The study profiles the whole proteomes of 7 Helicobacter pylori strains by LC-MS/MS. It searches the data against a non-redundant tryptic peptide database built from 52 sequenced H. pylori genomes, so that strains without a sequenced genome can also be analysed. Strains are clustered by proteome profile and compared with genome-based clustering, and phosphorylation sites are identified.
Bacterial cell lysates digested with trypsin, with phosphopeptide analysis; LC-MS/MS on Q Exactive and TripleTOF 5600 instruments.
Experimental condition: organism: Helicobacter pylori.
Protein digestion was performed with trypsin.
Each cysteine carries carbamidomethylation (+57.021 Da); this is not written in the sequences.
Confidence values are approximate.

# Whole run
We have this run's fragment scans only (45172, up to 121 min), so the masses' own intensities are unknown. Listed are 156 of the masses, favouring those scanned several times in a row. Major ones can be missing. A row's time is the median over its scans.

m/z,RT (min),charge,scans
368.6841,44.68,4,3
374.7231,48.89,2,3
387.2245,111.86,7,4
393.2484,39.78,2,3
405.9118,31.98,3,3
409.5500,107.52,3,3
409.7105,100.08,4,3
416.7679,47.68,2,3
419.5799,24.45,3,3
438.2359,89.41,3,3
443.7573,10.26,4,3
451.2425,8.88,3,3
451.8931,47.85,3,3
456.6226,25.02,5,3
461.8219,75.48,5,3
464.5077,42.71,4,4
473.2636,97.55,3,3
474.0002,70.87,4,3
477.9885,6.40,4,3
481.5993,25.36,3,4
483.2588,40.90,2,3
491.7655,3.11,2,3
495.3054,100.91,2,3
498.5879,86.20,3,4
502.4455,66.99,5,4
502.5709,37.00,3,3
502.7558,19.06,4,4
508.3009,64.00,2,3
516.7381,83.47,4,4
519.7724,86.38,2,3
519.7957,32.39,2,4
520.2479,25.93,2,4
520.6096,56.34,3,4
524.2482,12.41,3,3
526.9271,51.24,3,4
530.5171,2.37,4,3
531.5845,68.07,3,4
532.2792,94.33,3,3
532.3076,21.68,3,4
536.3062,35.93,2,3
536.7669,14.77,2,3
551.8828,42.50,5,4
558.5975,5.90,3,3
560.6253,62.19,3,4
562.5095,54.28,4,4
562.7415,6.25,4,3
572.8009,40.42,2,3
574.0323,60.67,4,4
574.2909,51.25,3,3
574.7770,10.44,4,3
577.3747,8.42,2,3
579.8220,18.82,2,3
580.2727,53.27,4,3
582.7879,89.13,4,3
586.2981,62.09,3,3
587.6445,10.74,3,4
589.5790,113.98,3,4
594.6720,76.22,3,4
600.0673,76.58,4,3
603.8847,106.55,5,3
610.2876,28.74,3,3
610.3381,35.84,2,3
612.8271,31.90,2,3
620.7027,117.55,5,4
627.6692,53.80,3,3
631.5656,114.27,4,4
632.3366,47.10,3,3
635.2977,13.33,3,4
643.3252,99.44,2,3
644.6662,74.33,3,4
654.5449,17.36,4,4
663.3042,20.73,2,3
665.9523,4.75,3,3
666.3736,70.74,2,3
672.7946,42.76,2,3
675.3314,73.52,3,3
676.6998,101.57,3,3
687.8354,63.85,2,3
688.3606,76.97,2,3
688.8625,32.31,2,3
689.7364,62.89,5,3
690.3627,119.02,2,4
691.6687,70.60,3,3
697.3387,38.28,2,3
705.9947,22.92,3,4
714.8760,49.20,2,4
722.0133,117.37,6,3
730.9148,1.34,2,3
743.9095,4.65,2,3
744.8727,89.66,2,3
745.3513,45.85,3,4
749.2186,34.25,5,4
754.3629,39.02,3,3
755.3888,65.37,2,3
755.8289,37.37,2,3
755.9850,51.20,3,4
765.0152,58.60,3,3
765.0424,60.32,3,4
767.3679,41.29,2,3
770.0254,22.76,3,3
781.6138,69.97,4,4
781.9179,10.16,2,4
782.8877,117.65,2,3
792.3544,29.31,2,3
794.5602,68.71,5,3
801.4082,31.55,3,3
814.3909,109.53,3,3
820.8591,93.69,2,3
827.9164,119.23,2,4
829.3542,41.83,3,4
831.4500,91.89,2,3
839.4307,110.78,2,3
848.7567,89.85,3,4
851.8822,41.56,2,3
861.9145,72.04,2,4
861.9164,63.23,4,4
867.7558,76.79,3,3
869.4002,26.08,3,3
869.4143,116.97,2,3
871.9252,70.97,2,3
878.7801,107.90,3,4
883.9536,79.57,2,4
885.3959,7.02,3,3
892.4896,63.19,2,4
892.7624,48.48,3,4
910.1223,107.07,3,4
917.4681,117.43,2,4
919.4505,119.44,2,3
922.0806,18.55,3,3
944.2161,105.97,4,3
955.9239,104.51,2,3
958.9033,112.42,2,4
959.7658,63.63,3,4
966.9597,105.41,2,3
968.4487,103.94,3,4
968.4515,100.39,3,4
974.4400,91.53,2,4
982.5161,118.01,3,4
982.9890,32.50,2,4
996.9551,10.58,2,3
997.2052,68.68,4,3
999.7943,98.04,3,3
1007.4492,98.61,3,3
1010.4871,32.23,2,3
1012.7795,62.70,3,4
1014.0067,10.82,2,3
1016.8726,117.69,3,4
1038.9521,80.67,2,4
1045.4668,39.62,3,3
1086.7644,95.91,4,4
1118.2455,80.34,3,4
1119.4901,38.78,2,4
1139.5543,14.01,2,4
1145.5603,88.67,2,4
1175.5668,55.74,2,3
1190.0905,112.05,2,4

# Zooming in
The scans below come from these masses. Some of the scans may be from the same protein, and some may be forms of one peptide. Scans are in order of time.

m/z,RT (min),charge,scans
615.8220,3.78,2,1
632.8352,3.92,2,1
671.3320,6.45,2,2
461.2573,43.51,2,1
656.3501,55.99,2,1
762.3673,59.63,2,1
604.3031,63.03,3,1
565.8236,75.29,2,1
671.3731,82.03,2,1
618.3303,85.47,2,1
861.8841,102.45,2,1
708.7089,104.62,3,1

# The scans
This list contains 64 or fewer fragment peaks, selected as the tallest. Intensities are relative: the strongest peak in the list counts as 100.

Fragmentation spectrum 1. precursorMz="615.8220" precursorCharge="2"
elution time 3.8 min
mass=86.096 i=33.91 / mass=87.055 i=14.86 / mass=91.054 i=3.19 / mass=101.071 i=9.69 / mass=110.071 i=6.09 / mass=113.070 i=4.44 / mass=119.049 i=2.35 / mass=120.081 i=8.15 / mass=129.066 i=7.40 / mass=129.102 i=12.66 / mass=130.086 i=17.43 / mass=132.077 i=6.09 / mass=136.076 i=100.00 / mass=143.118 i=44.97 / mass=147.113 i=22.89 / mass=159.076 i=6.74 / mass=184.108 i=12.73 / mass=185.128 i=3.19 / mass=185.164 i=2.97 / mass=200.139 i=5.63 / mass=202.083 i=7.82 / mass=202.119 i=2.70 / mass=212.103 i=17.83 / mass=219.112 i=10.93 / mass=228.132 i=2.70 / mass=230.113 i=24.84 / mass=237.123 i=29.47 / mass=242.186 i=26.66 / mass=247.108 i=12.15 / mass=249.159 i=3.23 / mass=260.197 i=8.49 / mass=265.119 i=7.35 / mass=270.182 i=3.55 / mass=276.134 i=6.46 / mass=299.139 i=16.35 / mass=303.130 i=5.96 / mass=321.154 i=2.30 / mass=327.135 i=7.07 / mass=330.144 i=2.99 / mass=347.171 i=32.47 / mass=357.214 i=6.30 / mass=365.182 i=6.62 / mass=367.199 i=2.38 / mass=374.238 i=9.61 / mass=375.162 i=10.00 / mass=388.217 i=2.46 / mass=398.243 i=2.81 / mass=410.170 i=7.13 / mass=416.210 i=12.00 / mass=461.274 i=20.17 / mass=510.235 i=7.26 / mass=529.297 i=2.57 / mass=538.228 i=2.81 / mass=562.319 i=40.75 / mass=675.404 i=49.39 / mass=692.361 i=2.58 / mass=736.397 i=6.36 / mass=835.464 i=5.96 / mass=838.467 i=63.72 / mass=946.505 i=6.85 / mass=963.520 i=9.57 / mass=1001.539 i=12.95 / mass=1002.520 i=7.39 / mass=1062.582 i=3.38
Possible peptides: {"AGTYYLTSNIK": "near certain"}
Protein: Toxin (AM496_06470, A0ABD4B4R7)
Peak labels:
147.113	y1
260.197	y2
374.238	y3
461.274	y4
562.319	y5
675.404	y6
838.467	y7
1001.539	y8
129.066	b2
230.113	b3
129.102	y1-H2O
130.086	y1-NH3
242.186	y2-H2O
357.214	y3-NH3
212.103	b3-H2O
375.162	b4-H2O
538.228	b5-H2O
101.071	a2
202.119	a3
159.076	internal-GT
200.139	internal-NI-CO
202.083	internal-SN
228.132	internal-NI
237.123	internal-TY-CO
247.108	internal-TY-H2O
265.119	internal-TY
299.139	internal-YY-CO
303.130	internal-TSN
327.135	internal-YY
86.096	immonium L/I
87.055	immonium N
136.076	immonium Y

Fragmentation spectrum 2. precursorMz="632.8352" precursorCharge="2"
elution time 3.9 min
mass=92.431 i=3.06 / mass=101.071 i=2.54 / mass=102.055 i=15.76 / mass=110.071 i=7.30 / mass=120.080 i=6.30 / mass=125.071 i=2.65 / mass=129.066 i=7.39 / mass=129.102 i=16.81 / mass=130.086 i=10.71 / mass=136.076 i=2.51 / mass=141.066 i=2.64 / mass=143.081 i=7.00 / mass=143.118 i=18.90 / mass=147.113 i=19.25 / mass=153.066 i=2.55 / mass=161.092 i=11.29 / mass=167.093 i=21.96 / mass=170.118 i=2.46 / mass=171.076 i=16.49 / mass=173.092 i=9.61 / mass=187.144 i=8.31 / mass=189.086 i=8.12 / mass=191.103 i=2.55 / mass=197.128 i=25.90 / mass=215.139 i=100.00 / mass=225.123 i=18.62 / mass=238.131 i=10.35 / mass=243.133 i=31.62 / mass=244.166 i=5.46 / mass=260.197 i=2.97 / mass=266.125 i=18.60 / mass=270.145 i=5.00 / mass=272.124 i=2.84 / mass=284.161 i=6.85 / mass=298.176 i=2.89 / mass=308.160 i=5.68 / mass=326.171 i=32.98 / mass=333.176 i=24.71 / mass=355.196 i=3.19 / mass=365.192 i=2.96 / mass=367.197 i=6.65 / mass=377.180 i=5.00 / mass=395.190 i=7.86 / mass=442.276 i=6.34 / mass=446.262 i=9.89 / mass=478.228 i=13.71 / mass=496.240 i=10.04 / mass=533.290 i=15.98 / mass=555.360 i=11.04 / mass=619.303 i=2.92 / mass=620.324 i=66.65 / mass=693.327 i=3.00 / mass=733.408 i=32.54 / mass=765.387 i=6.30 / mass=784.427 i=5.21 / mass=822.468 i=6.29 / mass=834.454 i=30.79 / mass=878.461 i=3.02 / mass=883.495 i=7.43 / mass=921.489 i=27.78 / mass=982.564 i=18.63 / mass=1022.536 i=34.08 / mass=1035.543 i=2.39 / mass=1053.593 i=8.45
Possible peptides: {"ELTSTISSIGEK": "near certain"}
Protein: Toxin (AM496_06470, A0ABD4B4R7)
Peak labels:
147.113	y1
333.176	y3
446.262	y4
533.290	y5
620.324	y6
733.408	y7
834.454	y8
921.489	y9
1022.536	y10
243.133	b2
129.102	y1-H2O
130.086	y1-NH3
225.123	b2-H2O
326.171	b3-H2O
102.055	a1
215.139	a2
161.092	internal-TS-CO
171.076	internal-TS-H2O
189.086	internal-TS

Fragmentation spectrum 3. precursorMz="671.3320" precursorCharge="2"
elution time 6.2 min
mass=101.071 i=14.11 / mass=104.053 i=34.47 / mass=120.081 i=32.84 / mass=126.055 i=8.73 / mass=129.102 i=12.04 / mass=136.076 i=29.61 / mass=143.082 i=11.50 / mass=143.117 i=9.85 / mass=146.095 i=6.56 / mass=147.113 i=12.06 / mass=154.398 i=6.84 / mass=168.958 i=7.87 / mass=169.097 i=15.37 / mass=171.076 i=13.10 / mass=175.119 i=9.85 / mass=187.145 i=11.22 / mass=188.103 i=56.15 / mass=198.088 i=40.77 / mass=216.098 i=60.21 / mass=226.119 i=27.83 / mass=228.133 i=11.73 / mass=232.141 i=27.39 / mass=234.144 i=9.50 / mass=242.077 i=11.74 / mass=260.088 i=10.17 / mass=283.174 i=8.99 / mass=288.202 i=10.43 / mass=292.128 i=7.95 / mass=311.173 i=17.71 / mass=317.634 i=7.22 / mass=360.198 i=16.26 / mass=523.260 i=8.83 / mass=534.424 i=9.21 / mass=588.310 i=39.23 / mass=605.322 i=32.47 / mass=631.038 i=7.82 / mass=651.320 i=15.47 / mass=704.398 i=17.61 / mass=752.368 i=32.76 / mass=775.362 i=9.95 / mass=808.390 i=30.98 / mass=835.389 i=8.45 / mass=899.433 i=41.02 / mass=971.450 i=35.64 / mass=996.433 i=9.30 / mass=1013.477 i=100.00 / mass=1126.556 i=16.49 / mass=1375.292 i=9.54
Possible peptides: {"NTINFTQYQGR": "near certain"}
Protein: Toxin (AM496_06470, A0ABD4B4R7)
Peak labels:
175.119	y1
232.141	y2
360.198	y3
523.260	y4
651.320	y5
752.368	y6
899.433	y7
1013.477	y8
1126.556	y9
216.098	b2
198.088	b2-H2O
311.173	b3-H2O
188.103	a2
228.133	internal-IN
292.128	internal-QY
101.071	immonium Q
120.081	immonium F
136.076	immonium Y

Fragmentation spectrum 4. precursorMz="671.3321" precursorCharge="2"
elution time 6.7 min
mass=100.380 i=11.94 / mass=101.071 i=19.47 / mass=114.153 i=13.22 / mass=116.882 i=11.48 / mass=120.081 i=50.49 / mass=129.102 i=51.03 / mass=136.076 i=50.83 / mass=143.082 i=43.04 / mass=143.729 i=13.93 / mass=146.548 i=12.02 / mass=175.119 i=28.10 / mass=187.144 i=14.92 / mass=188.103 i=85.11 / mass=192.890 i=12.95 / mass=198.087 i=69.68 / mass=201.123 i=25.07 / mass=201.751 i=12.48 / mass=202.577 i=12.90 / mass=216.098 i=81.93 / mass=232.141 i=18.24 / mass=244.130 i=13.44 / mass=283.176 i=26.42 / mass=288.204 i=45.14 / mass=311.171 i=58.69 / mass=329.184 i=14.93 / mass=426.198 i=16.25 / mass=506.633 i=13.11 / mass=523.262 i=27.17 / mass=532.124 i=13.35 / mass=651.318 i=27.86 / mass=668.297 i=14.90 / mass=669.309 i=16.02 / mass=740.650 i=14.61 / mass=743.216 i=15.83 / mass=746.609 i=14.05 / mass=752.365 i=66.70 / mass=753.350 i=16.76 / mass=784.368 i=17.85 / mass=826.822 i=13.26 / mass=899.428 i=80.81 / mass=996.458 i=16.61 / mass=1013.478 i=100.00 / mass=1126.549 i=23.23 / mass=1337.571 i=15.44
Same precursor as scan 3. The peaks in common include scan 3's y1, y2, y4, y5, y6, y7, y8 and y9.
Possible peptides: {"NTINFTQYQGR": "near certain"}
Protein: Toxin (AM496_06470, A0ABD4B4R7)
Peak labels:
175.119	y1
232.141	y2
523.262	y4
651.318	y5
752.365	y6
899.428	y7
1013.478	y8
1126.549	y9
216.098	b2
329.184	b3
996.458	y8-NH3
198.087	b2-H2O
311.171	b3-H2O
426.198	b4-NH3
188.103	a2
101.071	immonium Q
120.081	immonium F
136.076	immonium Y

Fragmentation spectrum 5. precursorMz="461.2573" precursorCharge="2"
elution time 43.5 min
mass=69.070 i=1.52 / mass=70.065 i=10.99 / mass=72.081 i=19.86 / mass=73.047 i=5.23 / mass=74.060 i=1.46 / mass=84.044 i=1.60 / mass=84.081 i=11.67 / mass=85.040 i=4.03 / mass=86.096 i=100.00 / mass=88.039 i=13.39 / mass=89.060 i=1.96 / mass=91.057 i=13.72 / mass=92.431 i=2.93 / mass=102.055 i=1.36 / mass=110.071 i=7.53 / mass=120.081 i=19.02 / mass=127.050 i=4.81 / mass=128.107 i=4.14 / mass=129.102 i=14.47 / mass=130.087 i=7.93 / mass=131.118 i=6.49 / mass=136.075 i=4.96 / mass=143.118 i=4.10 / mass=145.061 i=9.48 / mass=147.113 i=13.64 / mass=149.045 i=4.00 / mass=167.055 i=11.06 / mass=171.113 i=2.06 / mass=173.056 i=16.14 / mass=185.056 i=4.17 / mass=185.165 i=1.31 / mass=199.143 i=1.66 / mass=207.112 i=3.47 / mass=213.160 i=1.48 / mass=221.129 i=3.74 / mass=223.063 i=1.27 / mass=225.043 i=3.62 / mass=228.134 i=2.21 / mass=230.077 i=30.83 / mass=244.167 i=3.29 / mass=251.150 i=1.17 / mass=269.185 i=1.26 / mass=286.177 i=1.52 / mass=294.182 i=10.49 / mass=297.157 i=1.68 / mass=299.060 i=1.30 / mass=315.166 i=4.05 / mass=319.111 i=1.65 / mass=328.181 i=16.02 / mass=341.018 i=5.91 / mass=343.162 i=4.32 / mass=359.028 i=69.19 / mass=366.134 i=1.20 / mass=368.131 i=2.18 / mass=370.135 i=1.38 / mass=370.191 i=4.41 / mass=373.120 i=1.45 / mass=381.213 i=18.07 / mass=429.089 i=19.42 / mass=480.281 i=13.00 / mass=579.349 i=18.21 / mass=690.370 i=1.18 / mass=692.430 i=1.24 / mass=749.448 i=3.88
Possible peptides: {"DGGLVVSFK": "near certain"}
Protein: Toxin (AM496_06470, A0ABD4B4R7)
Peak labels:
147.113	y1
294.182	y2
381.213	y3
480.281	y4
579.349	y5
692.430	y6
749.448	y7
173.056	b2
230.077	b3
343.162	b4
129.102	y1-H2O
130.087	y1-NH3
88.039	a1
145.061	a2
315.166	a4
143.118	internal-GL-CO
171.113	internal-GL
185.165	internal-LV-CO
199.143	internal-VV
213.160	internal-LV
228.134	internal-GGL
286.177	internal-VVS
72.081	immonium V
84.081	immonium K-NH3
86.096	immonium L/I
120.081	immonium F

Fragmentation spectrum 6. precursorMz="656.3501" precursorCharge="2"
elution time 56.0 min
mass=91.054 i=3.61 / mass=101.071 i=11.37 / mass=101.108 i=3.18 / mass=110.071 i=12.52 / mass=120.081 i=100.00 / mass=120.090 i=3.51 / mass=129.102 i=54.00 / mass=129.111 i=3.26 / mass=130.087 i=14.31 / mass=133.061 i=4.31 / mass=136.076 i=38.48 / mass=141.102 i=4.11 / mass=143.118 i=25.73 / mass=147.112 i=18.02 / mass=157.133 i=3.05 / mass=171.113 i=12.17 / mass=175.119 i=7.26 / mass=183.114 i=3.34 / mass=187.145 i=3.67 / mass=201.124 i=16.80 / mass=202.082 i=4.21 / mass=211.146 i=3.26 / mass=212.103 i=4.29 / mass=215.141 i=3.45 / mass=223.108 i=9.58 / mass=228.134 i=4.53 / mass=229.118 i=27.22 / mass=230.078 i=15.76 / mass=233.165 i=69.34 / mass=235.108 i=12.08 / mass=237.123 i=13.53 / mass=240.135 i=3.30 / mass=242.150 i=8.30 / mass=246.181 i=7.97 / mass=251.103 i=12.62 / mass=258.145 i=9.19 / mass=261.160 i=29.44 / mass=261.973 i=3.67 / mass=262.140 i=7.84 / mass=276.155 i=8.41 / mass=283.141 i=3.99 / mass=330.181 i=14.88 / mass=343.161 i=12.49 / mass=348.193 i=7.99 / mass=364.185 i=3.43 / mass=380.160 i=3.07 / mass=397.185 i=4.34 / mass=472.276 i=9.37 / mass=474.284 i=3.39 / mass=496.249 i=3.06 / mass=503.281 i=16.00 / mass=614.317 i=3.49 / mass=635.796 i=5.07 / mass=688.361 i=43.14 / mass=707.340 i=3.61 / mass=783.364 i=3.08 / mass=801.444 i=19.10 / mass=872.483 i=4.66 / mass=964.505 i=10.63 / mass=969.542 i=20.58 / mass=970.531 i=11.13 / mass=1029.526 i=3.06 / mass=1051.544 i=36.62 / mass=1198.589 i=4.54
Possible peptides: {"IFSYLGQGGIEK": "near certain"}
Protein: Toxin (AM496_06470, A0ABD4B4R7)
Peak labels:
147.112	y1
276.155	y2
503.281	y5
688.361	y7
801.444	y8
964.505	y9
1051.544	y10
261.160	b2
348.193	b3
129.102	y1-H2O
130.087	y1-NH3
258.145	y2-H2O
614.317	y6-NH3
330.181	b3-H2O
233.165	a2
143.118	internal-LG-CO
171.113	internal-LG
223.108	internal-SY-CO
228.134	internal-GGI
235.108	internal-FS
251.103	internal-SY
364.185	internal-SYL
101.071	immonium Q
101.108	immonium K
120.081	immonium F
136.076	immonium Y

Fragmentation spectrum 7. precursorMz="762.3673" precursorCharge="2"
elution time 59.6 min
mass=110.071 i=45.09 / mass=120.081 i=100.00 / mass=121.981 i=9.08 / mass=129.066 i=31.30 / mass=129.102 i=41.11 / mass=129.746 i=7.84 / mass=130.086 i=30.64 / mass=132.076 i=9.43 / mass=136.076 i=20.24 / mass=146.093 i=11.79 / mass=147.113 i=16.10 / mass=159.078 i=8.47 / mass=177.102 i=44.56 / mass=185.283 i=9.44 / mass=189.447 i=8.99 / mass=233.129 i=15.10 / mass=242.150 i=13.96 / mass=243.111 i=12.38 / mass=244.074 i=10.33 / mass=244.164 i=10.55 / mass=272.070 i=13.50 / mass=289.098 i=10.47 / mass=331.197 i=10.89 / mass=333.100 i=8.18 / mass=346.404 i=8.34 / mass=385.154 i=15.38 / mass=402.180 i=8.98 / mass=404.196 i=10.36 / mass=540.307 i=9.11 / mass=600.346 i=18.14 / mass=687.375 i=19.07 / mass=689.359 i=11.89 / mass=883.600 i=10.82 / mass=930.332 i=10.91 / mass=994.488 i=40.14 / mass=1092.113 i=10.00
Possible peptides: {"QCLQAFSPNFSPK": "near certain"}
Protein: DNA translocase FtsK (ftsK, O25722)
Peak labels:
147.113	y1
244.164	y2
331.197	y3
689.359	y6
994.488	y9
289.098	b2
402.180	b3
129.102	y1-H2O
130.086	y1-NH3
272.070	b2-NH3
385.154	b3-NH3
120.081	immonium F

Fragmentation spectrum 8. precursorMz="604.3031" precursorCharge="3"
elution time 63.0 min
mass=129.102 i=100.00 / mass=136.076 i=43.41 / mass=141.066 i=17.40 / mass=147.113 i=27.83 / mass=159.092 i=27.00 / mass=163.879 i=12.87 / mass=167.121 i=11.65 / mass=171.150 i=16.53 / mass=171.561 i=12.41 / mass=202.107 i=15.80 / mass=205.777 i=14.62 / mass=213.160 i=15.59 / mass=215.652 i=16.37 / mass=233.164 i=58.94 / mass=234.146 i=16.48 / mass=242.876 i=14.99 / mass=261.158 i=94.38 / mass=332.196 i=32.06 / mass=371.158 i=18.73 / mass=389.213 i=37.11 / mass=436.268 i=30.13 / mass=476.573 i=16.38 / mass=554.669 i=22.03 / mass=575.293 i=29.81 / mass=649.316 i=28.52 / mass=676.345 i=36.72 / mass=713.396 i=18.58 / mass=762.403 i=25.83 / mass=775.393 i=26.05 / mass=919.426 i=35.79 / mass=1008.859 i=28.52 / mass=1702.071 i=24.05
Possible peptides: {"KSELTFSVNETWGANK": "very likely"}
Protein: Toxin (AM496_06470, A0ABD4B4R7)
Peak labels:
147.113	y1
261.158	y2
332.196	y3
389.213	y4
575.293	y5
676.345	y6
919.426	y8
129.102	y1-H2O
775.393	b7-H2O
159.092	immonium W

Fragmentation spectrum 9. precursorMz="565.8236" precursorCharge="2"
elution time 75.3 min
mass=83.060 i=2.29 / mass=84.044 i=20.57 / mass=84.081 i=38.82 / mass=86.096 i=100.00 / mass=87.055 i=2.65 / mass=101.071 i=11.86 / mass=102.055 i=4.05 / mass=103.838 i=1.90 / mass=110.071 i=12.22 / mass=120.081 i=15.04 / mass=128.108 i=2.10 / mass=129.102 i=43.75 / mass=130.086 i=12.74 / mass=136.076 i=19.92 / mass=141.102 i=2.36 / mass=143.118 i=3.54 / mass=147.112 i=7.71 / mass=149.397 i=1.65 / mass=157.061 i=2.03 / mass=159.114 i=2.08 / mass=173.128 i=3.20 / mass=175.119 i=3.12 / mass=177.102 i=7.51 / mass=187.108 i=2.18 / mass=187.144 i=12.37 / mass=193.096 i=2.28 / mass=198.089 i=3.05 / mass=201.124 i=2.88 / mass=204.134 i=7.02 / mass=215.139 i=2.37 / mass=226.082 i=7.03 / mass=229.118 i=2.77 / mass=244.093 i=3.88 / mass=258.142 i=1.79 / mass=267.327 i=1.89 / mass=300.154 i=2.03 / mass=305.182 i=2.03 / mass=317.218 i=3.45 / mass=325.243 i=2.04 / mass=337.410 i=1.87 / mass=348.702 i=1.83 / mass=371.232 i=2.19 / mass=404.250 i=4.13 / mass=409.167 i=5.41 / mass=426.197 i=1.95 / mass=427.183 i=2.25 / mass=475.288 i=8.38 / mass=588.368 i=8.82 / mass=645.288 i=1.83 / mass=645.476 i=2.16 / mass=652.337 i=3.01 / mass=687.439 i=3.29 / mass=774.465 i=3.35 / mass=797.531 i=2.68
Possible peptides: {"QDLSVIASLGK": "near certain"}
Protein: Toxin (AM496_06470, A0ABD4B4R7)
Peak labels:
147.112	y1
204.134	y2
317.218	y3
404.250	y4
475.288	y5
588.368	y6
687.439	y7
774.465	y8
244.093	b2
129.102	y1-H2O
130.086	y1-NH3
187.108	y2-NH3
226.082	b2-H2O
426.197	b4-H2O
427.183	b4-NH3
101.071	a1
173.128	internal-LS-CO
201.124	internal-LS
229.118	internal-DL
258.142	internal-SLG
371.232	internal-SVIA
84.044	immonium Q-NH3
84.081	immonium K-NH3
86.096	immonium L/I

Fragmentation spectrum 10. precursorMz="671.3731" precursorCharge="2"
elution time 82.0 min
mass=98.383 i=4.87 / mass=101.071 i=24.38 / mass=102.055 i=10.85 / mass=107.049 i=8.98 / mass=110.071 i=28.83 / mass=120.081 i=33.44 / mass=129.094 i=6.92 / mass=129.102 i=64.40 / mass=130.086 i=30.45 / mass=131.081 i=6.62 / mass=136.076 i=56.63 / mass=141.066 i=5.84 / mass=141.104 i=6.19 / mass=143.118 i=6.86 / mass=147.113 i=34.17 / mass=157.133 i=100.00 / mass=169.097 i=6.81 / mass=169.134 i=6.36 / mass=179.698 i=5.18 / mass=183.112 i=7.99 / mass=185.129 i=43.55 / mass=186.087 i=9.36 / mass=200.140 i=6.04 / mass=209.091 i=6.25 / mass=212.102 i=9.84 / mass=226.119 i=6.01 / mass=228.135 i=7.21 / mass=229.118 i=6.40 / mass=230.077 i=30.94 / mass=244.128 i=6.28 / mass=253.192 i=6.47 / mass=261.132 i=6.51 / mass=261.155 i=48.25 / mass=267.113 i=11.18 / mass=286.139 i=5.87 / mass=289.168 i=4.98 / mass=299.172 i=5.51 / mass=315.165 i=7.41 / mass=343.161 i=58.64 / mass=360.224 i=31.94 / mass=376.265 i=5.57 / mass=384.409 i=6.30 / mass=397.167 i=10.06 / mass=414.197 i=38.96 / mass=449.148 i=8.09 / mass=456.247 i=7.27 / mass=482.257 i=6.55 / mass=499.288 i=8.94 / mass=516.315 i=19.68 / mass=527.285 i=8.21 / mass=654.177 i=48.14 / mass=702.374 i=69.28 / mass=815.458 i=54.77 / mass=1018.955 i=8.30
Possible peptides: {"ALNDLLGEGVVNK": "near certain"}
Protein: Toxin (AM496_06470, A0ABD4B4R7)
Peak labels:
147.113	y1
261.155	y2
360.224	y3
516.315	y5
702.374	y7
815.458	y8
185.129	b2
299.172	b3
414.197	b4
527.285	b5
129.102	y1-H2O
130.086	y1-NH3
244.128	y2-NH3
499.288	y5-NH3
397.167	b4-NH3
157.133	a2
200.140	internal-LN-CO
228.135	internal-LN
229.118	internal-DL
230.077	internal-ND
286.139	internal-EGV
343.161	internal-LND
456.247	internal-LNDL
102.055	immonium E

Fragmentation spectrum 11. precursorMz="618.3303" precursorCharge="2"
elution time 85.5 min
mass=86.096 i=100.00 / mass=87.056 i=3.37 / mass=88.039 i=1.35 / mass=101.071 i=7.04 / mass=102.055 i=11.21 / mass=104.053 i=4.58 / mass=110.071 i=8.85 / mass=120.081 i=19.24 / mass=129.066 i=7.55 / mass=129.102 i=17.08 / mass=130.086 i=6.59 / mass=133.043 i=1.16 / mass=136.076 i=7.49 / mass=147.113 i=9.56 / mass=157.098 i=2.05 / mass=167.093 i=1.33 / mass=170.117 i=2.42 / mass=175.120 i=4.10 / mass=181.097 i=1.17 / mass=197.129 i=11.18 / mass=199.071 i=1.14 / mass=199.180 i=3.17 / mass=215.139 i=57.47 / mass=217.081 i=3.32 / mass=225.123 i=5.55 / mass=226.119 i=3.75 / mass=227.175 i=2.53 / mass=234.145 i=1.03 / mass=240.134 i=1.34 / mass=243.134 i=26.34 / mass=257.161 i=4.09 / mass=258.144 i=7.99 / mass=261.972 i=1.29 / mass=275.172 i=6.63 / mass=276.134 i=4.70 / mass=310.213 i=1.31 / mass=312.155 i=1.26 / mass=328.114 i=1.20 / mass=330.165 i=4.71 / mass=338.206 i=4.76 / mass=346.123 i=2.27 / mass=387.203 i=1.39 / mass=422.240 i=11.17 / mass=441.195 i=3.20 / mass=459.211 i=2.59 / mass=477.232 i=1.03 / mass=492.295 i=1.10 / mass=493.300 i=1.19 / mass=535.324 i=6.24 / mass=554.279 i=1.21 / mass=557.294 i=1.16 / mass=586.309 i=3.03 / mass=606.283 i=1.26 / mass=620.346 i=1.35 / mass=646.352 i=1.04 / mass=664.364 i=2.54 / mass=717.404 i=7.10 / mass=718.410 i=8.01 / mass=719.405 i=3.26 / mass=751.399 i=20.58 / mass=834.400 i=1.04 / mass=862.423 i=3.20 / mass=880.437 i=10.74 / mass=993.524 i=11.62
Possible peptides: {"EILESELFQK": "near certain"}
Protein: DNA translocase FtsK (ftsK, O25722)
Peak labels:
147.113	y1
275.172	y2
422.240	y3
535.324	y4
664.364	y5
751.399	y6
880.437	y7
993.524	y8
243.134	b2
129.102	y1-H2O
130.086	y1-NH3
257.161	y2-H2O
258.144	y2-NH3
646.352	y5-H2O
862.423	y7-H2O
225.123	b2-H2O
338.206	b3-H2O
554.279	b5-H2O
102.055	a1
215.139	a2
199.071	internal-ES-H2O
199.180	internal-IL-CO
217.081	internal-ES
227.175	internal-IL
276.134	internal-FQ
312.155	internal-LES-H2O
328.114	internal-ESE-H2O
330.165	internal-LES
346.123	internal-ESE
459.211	internal-LESE
477.232	internal-SELF
86.096	immonium L/I
101.071	immonium Q
120.081	immonium F

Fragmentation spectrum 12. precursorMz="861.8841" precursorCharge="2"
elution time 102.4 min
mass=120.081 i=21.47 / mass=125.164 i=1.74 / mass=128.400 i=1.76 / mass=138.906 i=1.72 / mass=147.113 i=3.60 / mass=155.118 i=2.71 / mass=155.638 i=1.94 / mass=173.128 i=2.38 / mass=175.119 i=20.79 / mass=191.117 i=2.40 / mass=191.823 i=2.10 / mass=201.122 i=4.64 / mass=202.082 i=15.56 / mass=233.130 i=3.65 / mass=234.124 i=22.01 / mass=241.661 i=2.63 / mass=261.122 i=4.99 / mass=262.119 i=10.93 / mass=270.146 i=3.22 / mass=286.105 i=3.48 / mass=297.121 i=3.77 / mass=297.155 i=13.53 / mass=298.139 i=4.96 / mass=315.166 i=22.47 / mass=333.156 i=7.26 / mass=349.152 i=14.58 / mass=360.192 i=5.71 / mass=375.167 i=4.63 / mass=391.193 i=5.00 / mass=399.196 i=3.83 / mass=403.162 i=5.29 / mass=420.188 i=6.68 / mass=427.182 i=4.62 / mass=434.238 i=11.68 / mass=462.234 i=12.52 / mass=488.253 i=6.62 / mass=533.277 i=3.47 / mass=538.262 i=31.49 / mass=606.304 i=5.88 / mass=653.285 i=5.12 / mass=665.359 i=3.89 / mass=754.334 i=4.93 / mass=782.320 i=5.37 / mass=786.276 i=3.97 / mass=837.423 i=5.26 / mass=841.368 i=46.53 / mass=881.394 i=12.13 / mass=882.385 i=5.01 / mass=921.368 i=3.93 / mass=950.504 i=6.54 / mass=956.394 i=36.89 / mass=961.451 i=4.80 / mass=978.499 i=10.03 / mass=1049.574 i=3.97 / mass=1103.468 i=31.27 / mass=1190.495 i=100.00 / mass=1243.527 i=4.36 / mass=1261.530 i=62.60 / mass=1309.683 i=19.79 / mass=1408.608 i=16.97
Possible peptides: {"LSNFASFDSTDFSER": "near certain"}
Protein: Toxin (AM496_06470, A0ABD4B4R7)
Peak labels:
175.119	y1
391.193	y3
538.262	y4
653.285	y5
754.334	y6
841.368	y7
956.394	y8
1103.468	y9
1190.495	y10
1261.530	y11
1408.608	y12
201.122	b2
315.166	b3
462.234	b4
533.277	b5
1243.527	y11-H2O
297.155	b3-H2O
298.139	b3-NH3
173.128	a2
434.238	a4
202.082	internal-SN
234.124	internal-NF-CO
262.119	internal-NF
333.156	internal-NFA
349.152	internal-SNF
420.188	internal-SNFA
120.081	immonium F

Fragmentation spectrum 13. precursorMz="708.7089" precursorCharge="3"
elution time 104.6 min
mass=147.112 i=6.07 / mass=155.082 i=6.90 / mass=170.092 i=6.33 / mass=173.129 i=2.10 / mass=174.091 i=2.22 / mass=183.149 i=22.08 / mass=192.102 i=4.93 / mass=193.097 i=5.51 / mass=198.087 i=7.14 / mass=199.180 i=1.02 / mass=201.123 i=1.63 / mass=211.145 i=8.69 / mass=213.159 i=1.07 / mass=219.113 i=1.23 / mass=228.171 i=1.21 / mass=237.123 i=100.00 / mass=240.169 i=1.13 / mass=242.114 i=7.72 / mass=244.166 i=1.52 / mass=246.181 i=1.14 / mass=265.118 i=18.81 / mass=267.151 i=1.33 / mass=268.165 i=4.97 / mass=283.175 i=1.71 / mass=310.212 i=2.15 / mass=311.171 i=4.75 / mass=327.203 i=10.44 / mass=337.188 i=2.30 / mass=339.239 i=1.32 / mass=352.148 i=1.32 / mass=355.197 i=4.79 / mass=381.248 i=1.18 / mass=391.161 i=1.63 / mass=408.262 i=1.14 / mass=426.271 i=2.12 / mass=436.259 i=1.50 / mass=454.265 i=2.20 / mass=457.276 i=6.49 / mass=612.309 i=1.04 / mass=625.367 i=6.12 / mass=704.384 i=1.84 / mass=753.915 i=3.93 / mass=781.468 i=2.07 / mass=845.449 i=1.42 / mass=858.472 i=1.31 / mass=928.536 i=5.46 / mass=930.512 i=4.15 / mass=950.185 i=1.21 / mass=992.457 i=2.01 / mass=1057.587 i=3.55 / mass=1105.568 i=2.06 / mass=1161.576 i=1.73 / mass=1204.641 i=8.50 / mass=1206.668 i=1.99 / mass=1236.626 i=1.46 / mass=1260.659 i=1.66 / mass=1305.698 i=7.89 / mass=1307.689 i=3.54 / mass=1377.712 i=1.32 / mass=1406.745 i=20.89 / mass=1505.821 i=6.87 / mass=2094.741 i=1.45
Possible peptides: {"TYSGPIVTTFEFRPAPNVK": "near certain"}
Protein: DNA translocase FtsK (ftsK, O25722)
Peak labels:
147.112	y1
246.181	y2
457.276	y4
625.367	y6
781.468	y7
928.536	y8
1057.587	y9
1204.641	y10
1305.698	y11
1406.745	y12
1505.821	y13
858.472	y15(2+)
930.512	y17(2+)
265.118	b2
352.148	b3
228.171	y2-H2O
391.161	b4-H2O
237.123	a2
155.082	internal-GP
173.129	internal-VT-CO
183.149	internal-PI-CO
201.123	internal-VT
211.145	internal-PI
213.159	internal-IV
242.114	internal-SGP
268.165	internal-GPI
310.212	internal-PIV
311.171	internal-PNV
355.197	internal-SGPI

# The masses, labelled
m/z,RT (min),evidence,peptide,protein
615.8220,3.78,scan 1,AGTYYLTSNIK,Toxin (A0ABD4B4R7)
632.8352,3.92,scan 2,ELTSTISSIGEK,Toxin (A0ABD4B4R7)
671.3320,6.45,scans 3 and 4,NTINFTQYQGR,Toxin (A0ABD4B4R7)
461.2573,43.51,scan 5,DGGLVVSFK,Toxin (A0ABD4B4R7)
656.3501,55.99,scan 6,IFSYLGQGGIEK,Toxin (A0ABD4B4R7)
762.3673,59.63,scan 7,QCLQAFSPNFSPK,ftsK
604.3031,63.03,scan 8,KSELTFSVNETWGANK,Toxin (A0ABD4B4R7)
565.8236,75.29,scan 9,QDLSVIASLGK,Toxin (A0ABD4B4R7)
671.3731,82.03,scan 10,ALNDLLGEGVVNK,Toxin (A0ABD4B4R7)
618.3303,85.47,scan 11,EILESELFQK,ftsK
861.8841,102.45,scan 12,LSNFASFDSTDFSER,Toxin (A0ABD4B4R7)
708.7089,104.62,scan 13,TYSGPIVTTFEFRPAPNVK,ftsK

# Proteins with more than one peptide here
- Scans 1, 2, 3, 4, 5, 6, 8, 9, 10 and 12: 9 peptides of Toxin (AM496_06470, A0ABD4B4R7). These scans cover residues 1872-1882, 1914-1924, 2100-2111, 2326-2350, 2450-2460, 2714-2722, 2849-2863 and 2965-2980 of its 3164 residues.
- Scans 7, 11 and 13: 3 peptides of DNA translocase FtsK (ftsK, O25722). These scans cover residues 163-175, 442-460 and 508-517 of its 858 residues.